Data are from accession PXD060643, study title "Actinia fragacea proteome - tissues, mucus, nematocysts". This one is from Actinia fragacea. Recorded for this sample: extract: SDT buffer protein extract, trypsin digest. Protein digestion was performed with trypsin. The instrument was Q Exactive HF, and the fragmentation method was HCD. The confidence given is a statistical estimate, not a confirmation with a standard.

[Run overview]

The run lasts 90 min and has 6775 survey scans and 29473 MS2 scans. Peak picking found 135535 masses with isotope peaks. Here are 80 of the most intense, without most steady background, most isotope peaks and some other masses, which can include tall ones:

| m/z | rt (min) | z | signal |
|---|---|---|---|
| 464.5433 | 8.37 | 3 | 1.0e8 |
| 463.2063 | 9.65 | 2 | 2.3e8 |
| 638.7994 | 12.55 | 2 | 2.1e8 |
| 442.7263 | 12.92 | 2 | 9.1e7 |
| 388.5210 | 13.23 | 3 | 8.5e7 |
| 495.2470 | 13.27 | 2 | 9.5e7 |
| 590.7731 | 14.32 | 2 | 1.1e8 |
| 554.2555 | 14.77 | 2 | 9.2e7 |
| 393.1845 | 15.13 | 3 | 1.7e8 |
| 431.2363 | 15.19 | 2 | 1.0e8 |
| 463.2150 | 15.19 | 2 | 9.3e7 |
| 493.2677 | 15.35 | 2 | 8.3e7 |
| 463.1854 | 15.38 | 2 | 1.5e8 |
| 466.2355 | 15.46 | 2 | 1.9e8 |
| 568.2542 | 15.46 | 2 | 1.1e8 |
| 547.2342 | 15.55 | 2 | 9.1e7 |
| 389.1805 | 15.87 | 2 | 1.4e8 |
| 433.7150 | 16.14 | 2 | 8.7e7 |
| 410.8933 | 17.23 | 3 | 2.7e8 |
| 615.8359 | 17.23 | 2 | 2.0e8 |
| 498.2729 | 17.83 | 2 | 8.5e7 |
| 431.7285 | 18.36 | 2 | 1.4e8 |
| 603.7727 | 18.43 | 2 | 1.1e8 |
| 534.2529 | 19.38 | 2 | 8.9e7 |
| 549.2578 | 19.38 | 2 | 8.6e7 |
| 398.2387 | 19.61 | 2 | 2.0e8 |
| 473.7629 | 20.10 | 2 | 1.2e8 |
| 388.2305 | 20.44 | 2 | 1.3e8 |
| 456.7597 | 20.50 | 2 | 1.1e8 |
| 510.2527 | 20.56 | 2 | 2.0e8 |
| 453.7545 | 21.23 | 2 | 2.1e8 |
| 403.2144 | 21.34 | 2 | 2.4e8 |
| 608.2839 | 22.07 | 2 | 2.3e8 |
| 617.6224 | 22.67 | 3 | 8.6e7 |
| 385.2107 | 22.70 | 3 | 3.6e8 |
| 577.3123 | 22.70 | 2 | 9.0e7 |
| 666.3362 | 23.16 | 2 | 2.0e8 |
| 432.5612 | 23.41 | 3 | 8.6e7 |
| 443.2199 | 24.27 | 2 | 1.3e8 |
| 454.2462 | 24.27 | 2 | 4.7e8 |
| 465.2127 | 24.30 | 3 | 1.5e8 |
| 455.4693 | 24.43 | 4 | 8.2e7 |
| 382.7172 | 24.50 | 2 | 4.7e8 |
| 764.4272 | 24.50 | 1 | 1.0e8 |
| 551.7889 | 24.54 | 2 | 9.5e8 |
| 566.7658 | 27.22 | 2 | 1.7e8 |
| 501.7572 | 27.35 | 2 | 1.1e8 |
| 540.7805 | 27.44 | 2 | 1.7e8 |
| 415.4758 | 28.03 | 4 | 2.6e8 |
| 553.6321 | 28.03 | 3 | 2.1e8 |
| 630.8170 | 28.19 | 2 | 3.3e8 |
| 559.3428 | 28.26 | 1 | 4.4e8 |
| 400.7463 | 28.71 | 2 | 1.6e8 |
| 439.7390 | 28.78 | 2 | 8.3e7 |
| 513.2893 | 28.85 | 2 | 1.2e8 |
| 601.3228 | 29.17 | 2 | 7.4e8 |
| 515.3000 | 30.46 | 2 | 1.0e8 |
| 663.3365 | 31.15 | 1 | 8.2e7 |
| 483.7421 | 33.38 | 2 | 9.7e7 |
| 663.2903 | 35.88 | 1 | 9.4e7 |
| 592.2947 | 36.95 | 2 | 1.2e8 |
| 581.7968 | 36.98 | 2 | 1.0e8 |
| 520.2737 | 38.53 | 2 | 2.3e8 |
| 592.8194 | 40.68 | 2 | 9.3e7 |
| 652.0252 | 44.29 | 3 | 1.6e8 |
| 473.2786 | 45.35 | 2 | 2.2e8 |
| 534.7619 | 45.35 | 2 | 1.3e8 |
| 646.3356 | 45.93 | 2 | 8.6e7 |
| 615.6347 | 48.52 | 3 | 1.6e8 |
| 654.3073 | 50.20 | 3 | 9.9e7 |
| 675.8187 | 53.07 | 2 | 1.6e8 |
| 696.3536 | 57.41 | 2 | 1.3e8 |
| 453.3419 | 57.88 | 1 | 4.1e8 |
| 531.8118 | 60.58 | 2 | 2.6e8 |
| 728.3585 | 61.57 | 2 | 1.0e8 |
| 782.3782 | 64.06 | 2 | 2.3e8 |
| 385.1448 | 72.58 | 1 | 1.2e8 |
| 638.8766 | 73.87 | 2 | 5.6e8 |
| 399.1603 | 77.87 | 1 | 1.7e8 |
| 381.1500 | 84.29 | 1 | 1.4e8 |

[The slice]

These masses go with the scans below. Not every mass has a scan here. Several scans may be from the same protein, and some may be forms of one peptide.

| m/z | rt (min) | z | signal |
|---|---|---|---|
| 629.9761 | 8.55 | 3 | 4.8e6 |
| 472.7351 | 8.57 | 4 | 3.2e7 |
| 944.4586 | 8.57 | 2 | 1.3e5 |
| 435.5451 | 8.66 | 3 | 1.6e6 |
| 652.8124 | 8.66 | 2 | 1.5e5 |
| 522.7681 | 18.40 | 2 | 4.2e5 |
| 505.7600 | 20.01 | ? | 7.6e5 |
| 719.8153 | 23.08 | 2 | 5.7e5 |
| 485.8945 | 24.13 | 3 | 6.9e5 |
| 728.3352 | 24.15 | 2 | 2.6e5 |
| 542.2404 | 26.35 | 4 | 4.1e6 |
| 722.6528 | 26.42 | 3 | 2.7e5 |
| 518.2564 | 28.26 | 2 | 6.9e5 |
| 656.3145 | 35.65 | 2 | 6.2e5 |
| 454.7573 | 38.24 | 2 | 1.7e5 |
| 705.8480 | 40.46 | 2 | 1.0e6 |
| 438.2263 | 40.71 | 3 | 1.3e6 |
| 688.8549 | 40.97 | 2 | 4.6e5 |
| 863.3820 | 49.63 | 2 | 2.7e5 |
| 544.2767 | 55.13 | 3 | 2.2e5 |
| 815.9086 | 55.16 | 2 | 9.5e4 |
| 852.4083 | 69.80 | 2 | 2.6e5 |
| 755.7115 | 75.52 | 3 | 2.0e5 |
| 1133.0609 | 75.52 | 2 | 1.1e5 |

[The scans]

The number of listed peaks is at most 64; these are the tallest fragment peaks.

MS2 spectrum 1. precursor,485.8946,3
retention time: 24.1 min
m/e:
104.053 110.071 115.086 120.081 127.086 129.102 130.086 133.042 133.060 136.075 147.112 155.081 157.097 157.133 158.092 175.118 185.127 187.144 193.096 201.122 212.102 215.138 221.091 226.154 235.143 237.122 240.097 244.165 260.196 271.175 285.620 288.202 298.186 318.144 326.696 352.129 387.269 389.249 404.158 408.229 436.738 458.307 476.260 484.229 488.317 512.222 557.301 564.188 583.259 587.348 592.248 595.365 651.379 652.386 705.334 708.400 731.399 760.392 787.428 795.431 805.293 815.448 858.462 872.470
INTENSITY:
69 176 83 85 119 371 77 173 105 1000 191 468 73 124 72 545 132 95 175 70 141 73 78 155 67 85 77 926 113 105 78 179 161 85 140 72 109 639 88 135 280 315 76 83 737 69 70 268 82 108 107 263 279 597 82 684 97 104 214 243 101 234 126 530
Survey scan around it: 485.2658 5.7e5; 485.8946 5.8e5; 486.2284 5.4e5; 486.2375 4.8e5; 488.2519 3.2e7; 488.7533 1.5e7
Best hit: C[Carbamidomethyl]KDC[Carbamidomethyl]PSGYVTLR - 0.99
Peak identities:
m/z 175.118: y1
m/z 288.202: y2
m/z 389.249: y3
m/z 488.317: y4
m/z 651.379: y5
m/z 708.400: y6
m/z 795.431: y7
m/z 404.158: b3
m/z 564.188: b4
m/z 805.293: b7
m/z 158.092: y1-17
m/z 271.175: y2-17
m/z 133.042: a1
m/z 136.075: imm. Y

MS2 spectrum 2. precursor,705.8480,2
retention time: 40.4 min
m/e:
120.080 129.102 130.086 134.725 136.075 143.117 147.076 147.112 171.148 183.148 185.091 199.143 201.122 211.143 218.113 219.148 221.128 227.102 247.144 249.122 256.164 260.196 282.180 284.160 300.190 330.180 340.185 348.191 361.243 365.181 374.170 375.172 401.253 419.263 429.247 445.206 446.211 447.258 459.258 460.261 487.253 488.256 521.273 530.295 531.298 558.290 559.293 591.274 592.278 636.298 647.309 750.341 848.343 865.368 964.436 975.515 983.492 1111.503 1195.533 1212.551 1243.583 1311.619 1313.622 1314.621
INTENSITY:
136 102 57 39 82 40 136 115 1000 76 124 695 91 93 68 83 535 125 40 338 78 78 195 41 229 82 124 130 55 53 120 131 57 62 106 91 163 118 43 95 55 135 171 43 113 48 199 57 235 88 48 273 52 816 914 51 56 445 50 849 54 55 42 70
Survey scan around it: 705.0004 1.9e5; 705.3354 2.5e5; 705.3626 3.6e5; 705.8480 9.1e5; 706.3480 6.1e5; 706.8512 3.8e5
Best hit: VVTFVDNDC[Carbamidomethyl]TLK - 0.99
Peak identities:
m/z 147.112: y1
m/z 260.196: y2
m/z 361.243: y3
m/z 521.273: y4
m/z 636.298: y5
m/z 750.341: y6
m/z 865.368: y7
m/z 964.436: y8
m/z 1111.503: y9
m/z 1212.551: y10
m/z 1311.619: y11
m/z 199.143: b2
m/z 300.190: b3
m/z 447.258: b4
m/z 129.102: y1-18
m/z 130.086: y1-17
m/z 848.343: y7-17
m/z 1195.533: y10-17
m/z 647.309: y11-18(2+)
m/z 282.180: b3-18
m/z 429.247: b4-18
m/z 171.148: a2
m/z 419.263: a4
m/z 201.122: VT internal
m/z 219.148: FV-28 internal
m/z 221.128: TF-28 internal
m/z 247.144: FV internal
m/z 249.122: TF internal
m/z 330.180: VTF-18 internal
m/z 348.191: VTF internal
m/z 120.080: imm. F

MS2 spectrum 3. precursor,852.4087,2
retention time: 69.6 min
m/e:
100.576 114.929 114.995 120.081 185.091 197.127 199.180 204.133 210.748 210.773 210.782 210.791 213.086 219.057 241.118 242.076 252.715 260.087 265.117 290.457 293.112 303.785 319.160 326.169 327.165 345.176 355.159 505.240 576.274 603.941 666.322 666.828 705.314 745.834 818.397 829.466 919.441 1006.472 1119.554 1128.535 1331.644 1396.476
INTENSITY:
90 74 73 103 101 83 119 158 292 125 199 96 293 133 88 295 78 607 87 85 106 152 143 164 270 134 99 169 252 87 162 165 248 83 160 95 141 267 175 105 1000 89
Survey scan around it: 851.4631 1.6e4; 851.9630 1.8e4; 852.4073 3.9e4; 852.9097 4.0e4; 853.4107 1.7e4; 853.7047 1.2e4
Best hit: GDSLPDLSTIEAWDGK - 0.99
Peak identities:
m/z 204.133: y2
m/z 319.160: y3
m/z 505.240: y4
m/z 576.274: y5
m/z 705.314: y6
m/z 818.397: y7
m/z 919.441: y8
m/z 1006.472: y9
m/z 1119.554: y10
m/z 1331.644: y12
m/z 666.322: y12(2+)
m/z 260.087: b3
m/z 1128.535: b11
m/z 242.076: b3-18
m/z 355.159: b4-18
m/z 185.091: PD-28 internal
m/z 213.086: PD internal
m/z 326.169: LPD internal
m/z 666.828: y12(2+) M+1

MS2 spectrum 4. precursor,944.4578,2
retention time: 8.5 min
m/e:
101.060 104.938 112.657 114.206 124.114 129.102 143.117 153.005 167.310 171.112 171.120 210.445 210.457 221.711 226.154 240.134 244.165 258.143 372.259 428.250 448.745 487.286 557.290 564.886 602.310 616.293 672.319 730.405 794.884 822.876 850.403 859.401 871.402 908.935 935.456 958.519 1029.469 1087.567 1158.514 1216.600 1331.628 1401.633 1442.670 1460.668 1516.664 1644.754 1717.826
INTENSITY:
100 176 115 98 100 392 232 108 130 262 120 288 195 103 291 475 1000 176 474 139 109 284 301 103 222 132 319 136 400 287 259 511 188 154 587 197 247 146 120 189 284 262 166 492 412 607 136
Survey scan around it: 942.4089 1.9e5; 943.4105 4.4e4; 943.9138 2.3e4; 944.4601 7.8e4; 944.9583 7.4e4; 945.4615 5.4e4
Best hit: AVEKEDEEVEKDDKPK - 0.99
Peak identities:
m/z 244.165: y2
m/z 372.259: y3
m/z 487.286: y4
m/z 602.310: y5
m/z 730.405: y6
m/z 958.519: y8
m/z 1087.567: y9
m/z 1216.600: y10
m/z 1331.628: y11
m/z 1460.668: y12
m/z 794.884: y13(2+)
m/z 859.401: y14(2+)
m/z 908.935: y15(2+)
m/z 171.112: b2
m/z 428.250: b4
m/z 557.290: b5
m/z 672.319: b6
m/z 1029.469: b9
m/z 1158.514: b10
m/z 1401.633: b12
m/z 1516.664: b13
m/z 1644.754: b14
m/z 822.876: b14(2+)
m/z 871.402: b15(2+)
m/z 129.102: y1-18
m/z 226.154: y2-18
m/z 1442.670: y12-18
m/z 850.403: y14-18(2+)
m/z 143.117: a2
m/z 935.456: precursor-18(2+)
m/z 240.134: EK-18 internal
m/z 258.143: EK internal

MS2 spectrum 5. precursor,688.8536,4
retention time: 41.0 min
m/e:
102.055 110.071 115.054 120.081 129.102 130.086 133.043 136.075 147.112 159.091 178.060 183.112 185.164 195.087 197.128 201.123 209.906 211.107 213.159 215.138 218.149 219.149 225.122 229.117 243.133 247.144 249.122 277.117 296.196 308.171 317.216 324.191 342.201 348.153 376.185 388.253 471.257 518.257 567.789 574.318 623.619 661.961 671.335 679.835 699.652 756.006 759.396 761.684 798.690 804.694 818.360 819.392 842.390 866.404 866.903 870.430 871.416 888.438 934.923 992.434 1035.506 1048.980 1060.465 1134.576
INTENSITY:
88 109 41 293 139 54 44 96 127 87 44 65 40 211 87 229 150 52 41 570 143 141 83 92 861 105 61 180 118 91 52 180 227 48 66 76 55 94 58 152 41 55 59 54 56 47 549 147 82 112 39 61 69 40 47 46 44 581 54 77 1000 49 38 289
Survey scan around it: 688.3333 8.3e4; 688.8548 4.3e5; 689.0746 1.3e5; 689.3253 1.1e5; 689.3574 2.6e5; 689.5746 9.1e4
Best hit: GHIVVDEFQNTTRPTVHALGDVC[Carbamidomethyl]GK via the M+2 peak - 0.55; alternatively EVIETGKLDTTRFLQQEEQQVMK via the M+2 peak - 0.10; alternatively none of these - 0.35
More than one peptide fits the precursor and some of the fragments.
Peak identities (best match):
m/z 147.112: y1
m/z 819.392: y8
m/z 195.087: b2
m/z 308.171: b3
m/z 129.102: y1-18
m/z 130.086: y1-17
m/z 102.055: imm. E
m/z 110.071: imm. H
m/z 120.081: imm. F
m/z 133.043: imm. C(cam)

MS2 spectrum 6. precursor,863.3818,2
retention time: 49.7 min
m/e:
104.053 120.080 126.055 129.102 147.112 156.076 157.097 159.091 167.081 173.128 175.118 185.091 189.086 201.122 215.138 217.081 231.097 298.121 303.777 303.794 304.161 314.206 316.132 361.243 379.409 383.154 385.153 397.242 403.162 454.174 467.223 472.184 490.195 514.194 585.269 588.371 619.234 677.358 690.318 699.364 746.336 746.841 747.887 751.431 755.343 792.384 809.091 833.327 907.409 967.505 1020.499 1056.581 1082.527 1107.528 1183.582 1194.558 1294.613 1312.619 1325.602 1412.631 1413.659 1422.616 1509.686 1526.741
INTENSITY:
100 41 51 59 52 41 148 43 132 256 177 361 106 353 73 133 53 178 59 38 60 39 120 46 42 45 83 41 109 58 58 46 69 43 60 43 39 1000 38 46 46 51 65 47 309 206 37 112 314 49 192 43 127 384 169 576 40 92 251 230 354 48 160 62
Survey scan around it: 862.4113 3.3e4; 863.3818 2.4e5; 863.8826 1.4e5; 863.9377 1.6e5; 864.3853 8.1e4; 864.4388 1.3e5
Best hit: SEPSMSSIDDPLYER - 0.99
Peak identities:
m/z 175.118: y1
m/z 304.161: y2
m/z 467.223: y3
m/z 677.358: y5
m/z 792.384: y6
m/z 907.409: y7
m/z 1020.499: y8
m/z 1107.528: y9
m/z 1194.558: y10
m/z 1325.602: y11
m/z 1412.631: y12
m/z 1509.686: y13
m/z 755.343: y13(2+)
m/z 217.081: b2
m/z 619.234: b6
m/z 1422.616: b13
m/z 746.336: y13-18(2+)
m/z 746.841: y13-17(2+)
m/z 383.154: b4-18
m/z 514.194: b5-18
m/z 189.086: a2
m/z 157.097: PS-28 internal
m/z 167.081: PS-18 internal
m/z 173.128: SI-28 internal
m/z 185.091: PS internal
m/z 201.122: SI internal
m/z 298.121: PSM-18 internal
m/z 316.132: PSM internal
m/z 403.162: PSMS internal
m/z 490.195: PSMSS internal
m/z 104.053: imm. M

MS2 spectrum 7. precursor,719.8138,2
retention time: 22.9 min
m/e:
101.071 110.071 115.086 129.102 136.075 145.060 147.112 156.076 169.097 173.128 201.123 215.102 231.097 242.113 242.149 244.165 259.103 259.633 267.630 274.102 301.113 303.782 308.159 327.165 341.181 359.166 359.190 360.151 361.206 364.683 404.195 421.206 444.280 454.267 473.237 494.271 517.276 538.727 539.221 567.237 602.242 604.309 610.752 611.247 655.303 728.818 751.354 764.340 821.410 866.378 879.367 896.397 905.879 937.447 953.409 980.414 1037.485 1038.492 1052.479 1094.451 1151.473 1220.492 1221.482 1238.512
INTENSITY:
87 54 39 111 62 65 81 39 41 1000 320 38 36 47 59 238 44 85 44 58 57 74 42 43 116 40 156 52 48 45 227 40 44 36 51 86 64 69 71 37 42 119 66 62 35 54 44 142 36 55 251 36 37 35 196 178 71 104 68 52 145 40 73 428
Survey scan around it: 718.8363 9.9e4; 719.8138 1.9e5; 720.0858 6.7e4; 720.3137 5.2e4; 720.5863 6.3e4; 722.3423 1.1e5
Best hit: SISGNTDC[Carbamidomethyl]SLC[Carbamidomethyl]PK - 0.99
Peak identities:
m/z 147.112: y1
m/z 244.165: y2
m/z 404.195: y3
m/z 517.276: y4
m/z 604.309: y5
m/z 764.340: y6
m/z 879.367: y7
m/z 980.414: y8
m/z 1094.451: y9
m/z 1151.473: y10
m/z 1238.512: y11
m/z 201.123: b2
m/z 129.102: y1-18
m/z 538.727: y9-18(2+)
m/z 539.221: y9-17(2+)
m/z 567.237: y10-18(2+)
m/z 1220.492: y11-18
m/z 1221.482: y11-17
m/z 610.752: y11-18(2+)
m/z 611.247: y11-17(2+)
m/z 327.165: b4-18
m/z 173.128: a2
m/z 145.060: SG internal
m/z 259.103: SGN internal
m/z 360.151: SGNT internal

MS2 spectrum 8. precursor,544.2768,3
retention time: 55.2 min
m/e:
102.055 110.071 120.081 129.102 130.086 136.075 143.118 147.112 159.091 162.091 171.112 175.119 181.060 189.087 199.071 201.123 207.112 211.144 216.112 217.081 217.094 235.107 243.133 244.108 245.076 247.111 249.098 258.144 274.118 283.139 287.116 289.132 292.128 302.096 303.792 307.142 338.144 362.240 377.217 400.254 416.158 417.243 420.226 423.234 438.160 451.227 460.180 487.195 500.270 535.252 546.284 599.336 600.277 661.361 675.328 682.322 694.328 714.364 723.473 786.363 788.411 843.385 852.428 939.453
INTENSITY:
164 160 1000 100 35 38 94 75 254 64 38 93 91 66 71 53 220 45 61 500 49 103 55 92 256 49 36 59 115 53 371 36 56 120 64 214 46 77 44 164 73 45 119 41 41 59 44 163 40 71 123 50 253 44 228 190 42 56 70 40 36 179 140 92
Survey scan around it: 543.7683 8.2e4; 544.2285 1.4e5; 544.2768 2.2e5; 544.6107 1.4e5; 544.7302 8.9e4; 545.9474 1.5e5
Best hit: KEEIVDEIEELER - 0.90
Peak identities:
m/z 175.119: y1
m/z 417.243: y3
m/z 546.284: y4
m/z 675.328: y5
m/z 788.411: y6
m/z 258.144: b2
m/z 500.270: b4
m/z 599.336: b5
m/z 714.364: b6
m/z 102.055: imm. E

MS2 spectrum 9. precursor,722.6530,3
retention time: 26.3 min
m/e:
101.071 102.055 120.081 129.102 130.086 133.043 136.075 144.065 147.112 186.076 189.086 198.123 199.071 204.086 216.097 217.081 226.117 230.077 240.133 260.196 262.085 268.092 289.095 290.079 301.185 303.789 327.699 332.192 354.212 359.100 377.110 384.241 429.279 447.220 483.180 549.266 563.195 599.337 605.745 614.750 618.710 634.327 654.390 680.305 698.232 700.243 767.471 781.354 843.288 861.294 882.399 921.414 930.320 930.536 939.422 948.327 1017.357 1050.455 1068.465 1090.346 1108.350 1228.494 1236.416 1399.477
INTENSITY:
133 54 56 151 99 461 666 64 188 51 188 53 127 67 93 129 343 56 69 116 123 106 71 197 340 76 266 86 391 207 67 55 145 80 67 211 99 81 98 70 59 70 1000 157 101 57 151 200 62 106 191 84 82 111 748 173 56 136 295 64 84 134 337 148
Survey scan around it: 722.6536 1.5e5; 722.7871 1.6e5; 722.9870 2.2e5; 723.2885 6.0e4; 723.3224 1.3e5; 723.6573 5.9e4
Best hit: DNDDHTYSC[Carbamidomethyl]QYLPQKPGK - 0.99
Peak identities:
m/z 147.112: y1
m/z 301.185: y3
m/z 429.279: y4
m/z 654.390: y6
m/z 327.699: y6(2+)
m/z 767.471: y7
m/z 384.241: y7(2+)
m/z 930.536: y8
m/z 230.077: b2
m/z 698.232: b6
m/z 861.294: b7
m/z 948.327: b8
m/z 1108.350: b9
m/z 1236.416: b10
m/z 618.710: b10(2+)
m/z 1399.477: b11
m/z 700.243: b11(2+)
m/z 129.102: y1-18
m/z 130.086: y1-17
m/z 843.288: b7-18
m/z 930.320: b8-18
m/z 1090.346: b9-18
m/z 198.123: PQ-28 internal
m/z 226.117: PQ internal
m/z 289.095: C[Carbamidomethyl]Q internal
m/z 354.212: PQK internal
m/z 101.071: imm. Q
m/z 133.043: imm. C(cam)
m/z 136.075: imm. Y

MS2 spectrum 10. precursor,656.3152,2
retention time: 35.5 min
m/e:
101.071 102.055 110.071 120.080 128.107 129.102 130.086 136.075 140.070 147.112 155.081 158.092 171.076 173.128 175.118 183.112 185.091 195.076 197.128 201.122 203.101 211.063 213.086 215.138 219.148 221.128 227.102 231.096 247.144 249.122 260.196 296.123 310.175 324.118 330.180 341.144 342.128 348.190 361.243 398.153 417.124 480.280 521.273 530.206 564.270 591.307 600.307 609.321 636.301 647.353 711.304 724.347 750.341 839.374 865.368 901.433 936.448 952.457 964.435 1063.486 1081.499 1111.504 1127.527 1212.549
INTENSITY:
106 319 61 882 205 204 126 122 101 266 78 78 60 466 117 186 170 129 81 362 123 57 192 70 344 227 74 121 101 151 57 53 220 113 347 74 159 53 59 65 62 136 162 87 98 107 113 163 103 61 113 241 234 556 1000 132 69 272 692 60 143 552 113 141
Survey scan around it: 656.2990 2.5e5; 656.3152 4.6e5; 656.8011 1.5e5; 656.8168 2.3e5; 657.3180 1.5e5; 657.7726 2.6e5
Against scan 2, the neutral mass is about 99.07 Da lighter. The peaks in common include that scan's y3, y4, y5, y6, y7, y8, y9 and y10. Shifted by that mass: that scan's b3 to 201.122 (b2 here), b4 to 348.190 (b3 here).
Best hit: VTFVDNDC[Carbamidomethyl]TLK - 0.99
Peak identities:
m/z 147.112: y1
m/z 260.196: y2
m/z 361.243: y3
m/z 521.273: y4
m/z 636.301: y5
m/z 750.341: y6
m/z 865.368: y7
m/z 964.435: y8
m/z 1111.504: y9
m/z 1212.549: y10
m/z 201.122: b2
m/z 348.190: b3
m/z 129.102: y1-18
m/z 130.086: y1-17
m/z 183.112: b2-18
m/z 330.180: b3-18
m/z 173.128: a2
m/z 197.128: TL-18 internal
m/z 215.138: TL internal
m/z 219.148: FV-28 internal
m/z 221.128: TF-28 internal
m/z 247.144: FV internal
m/z 249.122: TF internal
m/z 120.080: imm. F

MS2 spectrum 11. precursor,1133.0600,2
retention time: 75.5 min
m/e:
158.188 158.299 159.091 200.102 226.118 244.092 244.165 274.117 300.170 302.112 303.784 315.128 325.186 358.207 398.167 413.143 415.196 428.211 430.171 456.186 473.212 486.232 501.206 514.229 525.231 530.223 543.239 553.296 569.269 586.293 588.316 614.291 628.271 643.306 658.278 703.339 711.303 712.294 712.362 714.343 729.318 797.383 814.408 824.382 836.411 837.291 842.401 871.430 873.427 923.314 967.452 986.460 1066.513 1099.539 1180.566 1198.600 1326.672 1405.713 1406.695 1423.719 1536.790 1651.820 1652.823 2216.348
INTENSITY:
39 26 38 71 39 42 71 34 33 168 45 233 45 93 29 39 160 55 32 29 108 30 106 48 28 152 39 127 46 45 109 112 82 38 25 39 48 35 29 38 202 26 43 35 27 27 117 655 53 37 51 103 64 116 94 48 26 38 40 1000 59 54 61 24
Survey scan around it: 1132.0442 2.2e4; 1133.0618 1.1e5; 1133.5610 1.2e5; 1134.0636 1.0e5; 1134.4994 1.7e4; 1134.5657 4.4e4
Best hit: AQDWLDIPQVLDPADMVNPK - 0.99
Peak identities:
m/z 244.165: y2
m/z 358.207: y3
m/z 588.316: y5
m/z 703.339: y6
m/z 871.430: y8
m/z 986.460: y9
m/z 1099.539: y10
m/z 1198.600: y11
m/z 1326.672: y12
m/z 1423.719: y13
m/z 712.362: y13(2+)
m/z 1536.790: y14
m/z 1651.820: y15
m/z 200.102: b2
m/z 315.128: b3
m/z 501.206: b4
m/z 614.291: b5
m/z 729.318: b6
m/z 842.401: b7
m/z 1405.713: y13-18
m/z 1406.695: y13-17
m/z 711.303: b6-18
m/z 712.294: b6-17
m/z 824.382: b7-18
m/z 473.212: a4
m/z 586.293: a5
m/z 814.408: a7
m/z 226.118: PQ internal
m/z 244.092: QD internal
m/z 274.117: DW-28 internal
m/z 300.170: WL internal
m/z 302.112: DW internal
m/z 325.186: PQV internal
m/z 415.196: DWL internal
m/z 430.171: QDW internal
m/z 514.229: PADMV internal
m/z 530.223: DWLD internal
m/z 553.296: PQVLD internal
m/z 628.271: PADMVN internal
m/z 159.091: imm. W
m/z 1652.823: y15 M+1

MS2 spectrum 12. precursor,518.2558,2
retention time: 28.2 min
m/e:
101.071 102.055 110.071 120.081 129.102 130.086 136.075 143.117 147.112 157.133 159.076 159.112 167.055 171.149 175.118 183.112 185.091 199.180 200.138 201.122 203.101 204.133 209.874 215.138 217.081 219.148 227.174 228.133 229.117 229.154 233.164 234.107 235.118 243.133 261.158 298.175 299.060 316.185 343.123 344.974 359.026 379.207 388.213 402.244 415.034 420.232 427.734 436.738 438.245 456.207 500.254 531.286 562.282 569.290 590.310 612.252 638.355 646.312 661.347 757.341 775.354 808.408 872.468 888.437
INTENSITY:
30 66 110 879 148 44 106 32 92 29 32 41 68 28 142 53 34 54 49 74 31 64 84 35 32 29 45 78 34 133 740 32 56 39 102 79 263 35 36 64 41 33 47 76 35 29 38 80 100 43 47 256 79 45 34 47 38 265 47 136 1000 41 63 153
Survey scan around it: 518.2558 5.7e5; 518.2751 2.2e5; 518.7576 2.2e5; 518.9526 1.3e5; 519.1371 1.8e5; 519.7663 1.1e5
Best hit: FIEDENIR - 0.99
Peak identities:
m/z 175.118: y1
m/z 402.244: y3
m/z 531.286: y4
m/z 646.312: y5
m/z 775.354: y6
m/z 888.437: y7
m/z 261.158: b2
m/z 757.341: y6-18
m/z 233.164: a2
m/z 200.138: NI-28 internal
m/z 215.138: IE-28 internal
m/z 228.133: NI internal
m/z 243.133: IE internal
m/z 102.055: imm. E
m/z 120.081: imm. F

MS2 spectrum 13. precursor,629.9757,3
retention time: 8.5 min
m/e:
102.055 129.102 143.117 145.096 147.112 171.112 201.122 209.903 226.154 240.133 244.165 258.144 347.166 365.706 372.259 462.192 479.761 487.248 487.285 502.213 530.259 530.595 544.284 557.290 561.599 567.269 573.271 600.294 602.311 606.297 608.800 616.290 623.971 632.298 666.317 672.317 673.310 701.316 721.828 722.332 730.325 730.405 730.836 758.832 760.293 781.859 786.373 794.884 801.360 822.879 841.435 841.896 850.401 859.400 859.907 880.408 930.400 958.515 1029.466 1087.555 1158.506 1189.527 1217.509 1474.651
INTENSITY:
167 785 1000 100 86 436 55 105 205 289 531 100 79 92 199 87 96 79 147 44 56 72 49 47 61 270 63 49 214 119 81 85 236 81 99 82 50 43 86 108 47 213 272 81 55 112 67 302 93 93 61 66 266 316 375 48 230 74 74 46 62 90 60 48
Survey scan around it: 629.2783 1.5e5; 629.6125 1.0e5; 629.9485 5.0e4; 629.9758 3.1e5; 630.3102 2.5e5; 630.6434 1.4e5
The same neutral mass as scan 4, at another charge and at about the same time. Recurring here: that scan's y3, y4, y5, y6, y8, y9, y13(2+) and y14(2+).
Best hit: AVEKEDEEVEKDDKPK - 0.99
Peak identities:
m/z 147.112: y1
m/z 244.165: y2
m/z 372.259: y3
m/z 487.285: y4
m/z 602.311: y5
m/z 730.405: y6
m/z 365.706: y6(2+)
m/z 958.515: y8
m/z 479.761: y8(2+)
m/z 1087.555: y9
m/z 544.284: y9(2+)
m/z 608.800: y10(2+)
m/z 666.317: y11(2+)
m/z 730.836: y12(2+)
m/z 794.884: y13(2+)
m/z 530.259: y13(3+)
m/z 859.400: y14(2+)
m/z 573.271: y14(3+)
m/z 606.297: y15(3+)
m/z 171.112: b2
m/z 557.290: b5
m/z 672.317: b6
m/z 801.360: b7
m/z 930.400: b8
m/z 1029.466: b9
m/z 1158.506: b10
m/z 701.316: b12(2+)
m/z 758.832: b13(2+)
m/z 822.879: b14(2+)
m/z 129.102: y1-18
m/z 226.154: y2-18
m/z 841.435: y7-18
m/z 600.294: y10-17(2+)
m/z 721.828: y12-18(2+)
m/z 786.373: y13-17(2+)
m/z 850.401: y14-18(2+)
m/z 143.117: a2
m/z 623.971: precursor-18(3+)
m/z 240.133: EK-18 internal
m/z 258.144: EK internal
m/z 487.248: KDDK internal
m/z 502.213: EKED internal
m/z 102.055: imm. E
m/z 530.595: y13(3+) M+1
m/z 722.332: y12-18(2+) M+1
m/z 859.907: y14(2+) M+1

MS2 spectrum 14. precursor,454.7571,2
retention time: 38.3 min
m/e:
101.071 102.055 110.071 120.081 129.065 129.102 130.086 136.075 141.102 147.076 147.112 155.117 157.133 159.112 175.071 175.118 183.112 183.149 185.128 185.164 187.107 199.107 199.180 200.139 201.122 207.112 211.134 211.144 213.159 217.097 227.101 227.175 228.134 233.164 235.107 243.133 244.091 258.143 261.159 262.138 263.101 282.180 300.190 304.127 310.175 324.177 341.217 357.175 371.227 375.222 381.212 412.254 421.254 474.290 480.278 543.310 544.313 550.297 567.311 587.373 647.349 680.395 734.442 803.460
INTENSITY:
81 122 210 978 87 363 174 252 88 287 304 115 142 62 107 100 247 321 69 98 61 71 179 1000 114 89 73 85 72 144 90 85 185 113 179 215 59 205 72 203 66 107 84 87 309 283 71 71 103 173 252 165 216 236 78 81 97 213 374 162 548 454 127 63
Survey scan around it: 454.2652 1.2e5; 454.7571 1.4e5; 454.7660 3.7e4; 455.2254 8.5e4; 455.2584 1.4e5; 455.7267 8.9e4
Best hit: SSFIVIDK - 0.99
Peak identities:
m/z 147.112: y1
m/z 262.138: y2
m/z 375.222: y3
m/z 474.290: y4
m/z 587.373: y5
m/z 734.442: y6
m/z 175.071: b2
m/z 129.102: y1-18
m/z 130.086: y1-17
m/z 803.460: y7-18
m/z 304.127: b3-18
m/z 147.076: a2
m/z 120.081: imm. F

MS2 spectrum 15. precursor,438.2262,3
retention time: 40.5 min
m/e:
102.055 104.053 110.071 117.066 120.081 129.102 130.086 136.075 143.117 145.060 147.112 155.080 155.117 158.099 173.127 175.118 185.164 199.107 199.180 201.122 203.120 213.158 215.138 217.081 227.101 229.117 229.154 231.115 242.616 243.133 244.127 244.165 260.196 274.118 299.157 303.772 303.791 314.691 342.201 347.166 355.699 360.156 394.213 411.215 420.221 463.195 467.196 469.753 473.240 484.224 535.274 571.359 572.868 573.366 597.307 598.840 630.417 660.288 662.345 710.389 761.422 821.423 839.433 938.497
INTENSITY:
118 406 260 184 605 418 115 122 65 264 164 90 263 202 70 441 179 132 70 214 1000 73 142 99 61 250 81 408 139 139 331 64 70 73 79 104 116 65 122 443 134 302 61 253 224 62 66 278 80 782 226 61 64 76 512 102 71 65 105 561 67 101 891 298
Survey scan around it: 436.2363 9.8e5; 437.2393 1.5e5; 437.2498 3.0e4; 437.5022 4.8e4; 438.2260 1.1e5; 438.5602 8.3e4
Best hit: SGVMVELLHGDR - 0.99
Peak identities:
m/z 175.118: y1
m/z 347.166: y3
m/z 484.224: y4
m/z 242.616: y4(2+)
m/z 597.307: y5
m/z 299.157: y5(2+)
m/z 710.389: y6
m/z 355.699: y6(2+)
m/z 839.433: y7
m/z 420.221: y7(2+)
m/z 938.497: y8
m/z 469.753: y8(2+)
m/z 535.274: y9(2+)
m/z 145.060: b2
m/z 244.127: b3
m/z 467.196: y4-17
m/z 821.423: y7-18
m/z 411.215: y7-18(2+)
m/z 117.066: a2
m/z 201.122: VE-28 internal
m/z 203.120: VM-28 internal
m/z 215.138: EL-28 internal
m/z 229.117: VE internal
m/z 231.115: VM internal
m/z 243.133: EL internal
m/z 342.201: VEL internal
m/z 360.156: MVE internal
m/z 473.240: MVEL internal
m/z 102.055: imm. E
m/z 104.053: imm. M
m/z 110.071: imm. H

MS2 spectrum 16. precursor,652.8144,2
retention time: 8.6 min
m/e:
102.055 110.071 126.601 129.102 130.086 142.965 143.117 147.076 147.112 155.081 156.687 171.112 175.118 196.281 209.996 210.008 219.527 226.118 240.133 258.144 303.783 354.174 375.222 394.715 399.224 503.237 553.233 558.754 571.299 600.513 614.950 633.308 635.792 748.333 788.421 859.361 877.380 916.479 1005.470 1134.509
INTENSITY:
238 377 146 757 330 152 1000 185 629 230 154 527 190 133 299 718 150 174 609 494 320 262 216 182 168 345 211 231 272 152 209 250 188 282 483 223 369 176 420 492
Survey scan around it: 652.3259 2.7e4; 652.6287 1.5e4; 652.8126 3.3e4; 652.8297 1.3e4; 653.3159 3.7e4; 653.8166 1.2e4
Relative to scan 4, the neutral mass is about 583.29 Da lighter. Shared peaks include that scan's b2. Shifted by that mass, divided by the ion's charge: scan 4's y8 to 375.222 (y3 here), y10 to 633.308 (y5 here), y11 to 748.333 (y6 here), y12 to 877.380 (y7 here), y13(2+) to 503.237 (y8(2+) here).
Best hit: AVEKEDEEVEK - 0.99
Peak identities:
m/z 147.112: y1
m/z 375.222: y3
m/z 633.308: y5
m/z 748.333: y6
m/z 877.380: y7
m/z 1005.470: y8
m/z 503.237: y8(2+)
m/z 1134.509: y9
m/z 171.112: b2
m/z 129.102: y1-18
m/z 130.086: y1-17
m/z 258.144: y2-18
m/z 859.361: y7-18
m/z 558.754: y9-18(2+)
m/z 143.117: a2
m/z 102.055: imm. E

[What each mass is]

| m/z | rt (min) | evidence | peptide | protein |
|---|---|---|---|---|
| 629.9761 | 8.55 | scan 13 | AVEKEDEEVEKDDKPK | Pollen-specific leucine-rich repeat extensin-like protein 3 (A0A6P8I5X6) |
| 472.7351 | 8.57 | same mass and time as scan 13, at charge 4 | AVEKEDEEVEKDDKPK | Pollen-specific leucine-rich repeat extensin-like protein 3 (A0A6P8I5X6) |
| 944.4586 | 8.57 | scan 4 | AVEKEDEEVEKDDKPK | Pollen-specific leucine-rich repeat extensin-like protein 3 (A0A6P8I5X6) |
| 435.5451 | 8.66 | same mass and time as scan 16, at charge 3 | AVEKEDEEVEK | Pollen-specific leucine-rich repeat extensin-like protein 3 (A0A6P8I5X6) |
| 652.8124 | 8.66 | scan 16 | AVEKEDEEVEK | Pollen-specific leucine-rich repeat extensin-like protein 3 (A0A6P8I5X6) |
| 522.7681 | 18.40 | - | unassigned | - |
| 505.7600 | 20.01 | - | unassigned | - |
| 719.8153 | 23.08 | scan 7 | SISGNTDC[Carbamidomethyl]SLC[Carbamidomethyl]PK | UPF0577 protein KIAA1324-like (A0A6P8HVN7) |
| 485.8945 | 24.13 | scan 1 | C[Carbamidomethyl]KDC[Carbamidomethyl]PSGYVTLR | UPF0577 protein KIAA1324-like (A0A6P8HVN7) |
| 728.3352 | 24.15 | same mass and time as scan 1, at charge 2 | C[Carbamidomethyl]KDC[Carbamidomethyl]PSGYVTLR | UPF0577 protein KIAA1324-like (A0A6P8HVN7) |
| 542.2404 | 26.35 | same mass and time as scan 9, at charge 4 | DNDDHTYSC[Carbamidomethyl]QYLPQKPGK | Filamin-A-like (A0A6P8IWE9) |
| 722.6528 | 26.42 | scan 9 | DNDDHTYSC[Carbamidomethyl]QYLPQKPGK | Filamin-A-like (A0A6P8IWE9) |
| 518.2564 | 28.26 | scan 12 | FIEDENIR | Filamin-A-like (A0A6P8IWE9) |
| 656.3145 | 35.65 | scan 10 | VTFVDNDC[Carbamidomethyl]TLK | UPF0577 protein KIAA1324-like (A0A6P8HVN7) |
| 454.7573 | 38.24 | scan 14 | SSFIVIDK | Adhesion G protein-coupled receptor B2-like isoform X1 (A0A6P8IPX3) |
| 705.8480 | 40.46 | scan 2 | VVTFVDNDC[Carbamidomethyl]TLK | UPF0577 protein KIAA1324-like (A0A6P8HVN7) |
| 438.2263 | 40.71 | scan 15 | SGVMVELLHGDR | UPF0577 protein KIAA1324-like (A0A6P8HVN7) |
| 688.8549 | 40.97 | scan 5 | GHIVVDEFQNTTRPTVHALGDVC[Carbamidomethyl]GK via the M+2 peak (uncertain) | Glutathione reductase (A0A6P8HCF5), if the peptide is right |
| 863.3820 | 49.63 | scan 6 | SEPSMSSIDDPLYER | Adhesion G protein-coupled receptor B2-like isoform X1 (A0A6P8IPX3) |
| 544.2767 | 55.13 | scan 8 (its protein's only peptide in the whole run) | KEEIVDEIEELER | Partner of Y14 and mago-like (A0A6P8H7W1) (rests on one peptide) |
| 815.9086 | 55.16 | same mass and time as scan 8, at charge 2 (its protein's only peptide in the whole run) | KEEIVDEIEELER | Partner of Y14 and mago-like (A0A6P8H7W1) (rests on one peptide) |
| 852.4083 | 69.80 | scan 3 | GDSLPDLSTIEAWDGK | protein disulfide-isomerase (A0A6P8I3T1) |
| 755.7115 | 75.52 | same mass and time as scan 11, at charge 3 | AQDWLDIPQVLDPADMVNPK | Filamin-A-like (A0A6P8IWE9) |
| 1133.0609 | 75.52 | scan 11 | AQDWLDIPQVLDPADMVNPK | Filamin-A-like (A0A6P8IWE9) |

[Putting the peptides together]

- Scans 1, 2, 7, 10 and 15: 5 peptides of UPF0577 protein KIAA1324-like (LOC116295656, A0A6P8HVN7, Actinia tenebrosa). These scans cover residues 45-56, 406-417, 607-619 and 799-810 of its 994 residues.
- Scans 4, 13 and 16: 2 peptides of Pollen-specific leucine-rich repeat extensin-like protein 3 (LOC116296508, A0A6P8I5X6, Actinia tenebrosa). These scans cover residues 272-287 of its 294 residues.
- Scans 6 and 14: 2 peptides of Adhesion G protein-coupled receptor B2-like isoform X1 (LOC116303512, A0A6P8IPX3, Actinia tenebrosa). These scans cover residues 792-799 and 1271-1285 of its 1620 residues.
- Scans 9, 11 and 12: 3 peptides of Filamin-A-like (LOC116305872, A0A6P8IWE9, Actinia tenebrosa). These scans cover residues 94-101, 216-235 and 319-336 of its 2923 residues.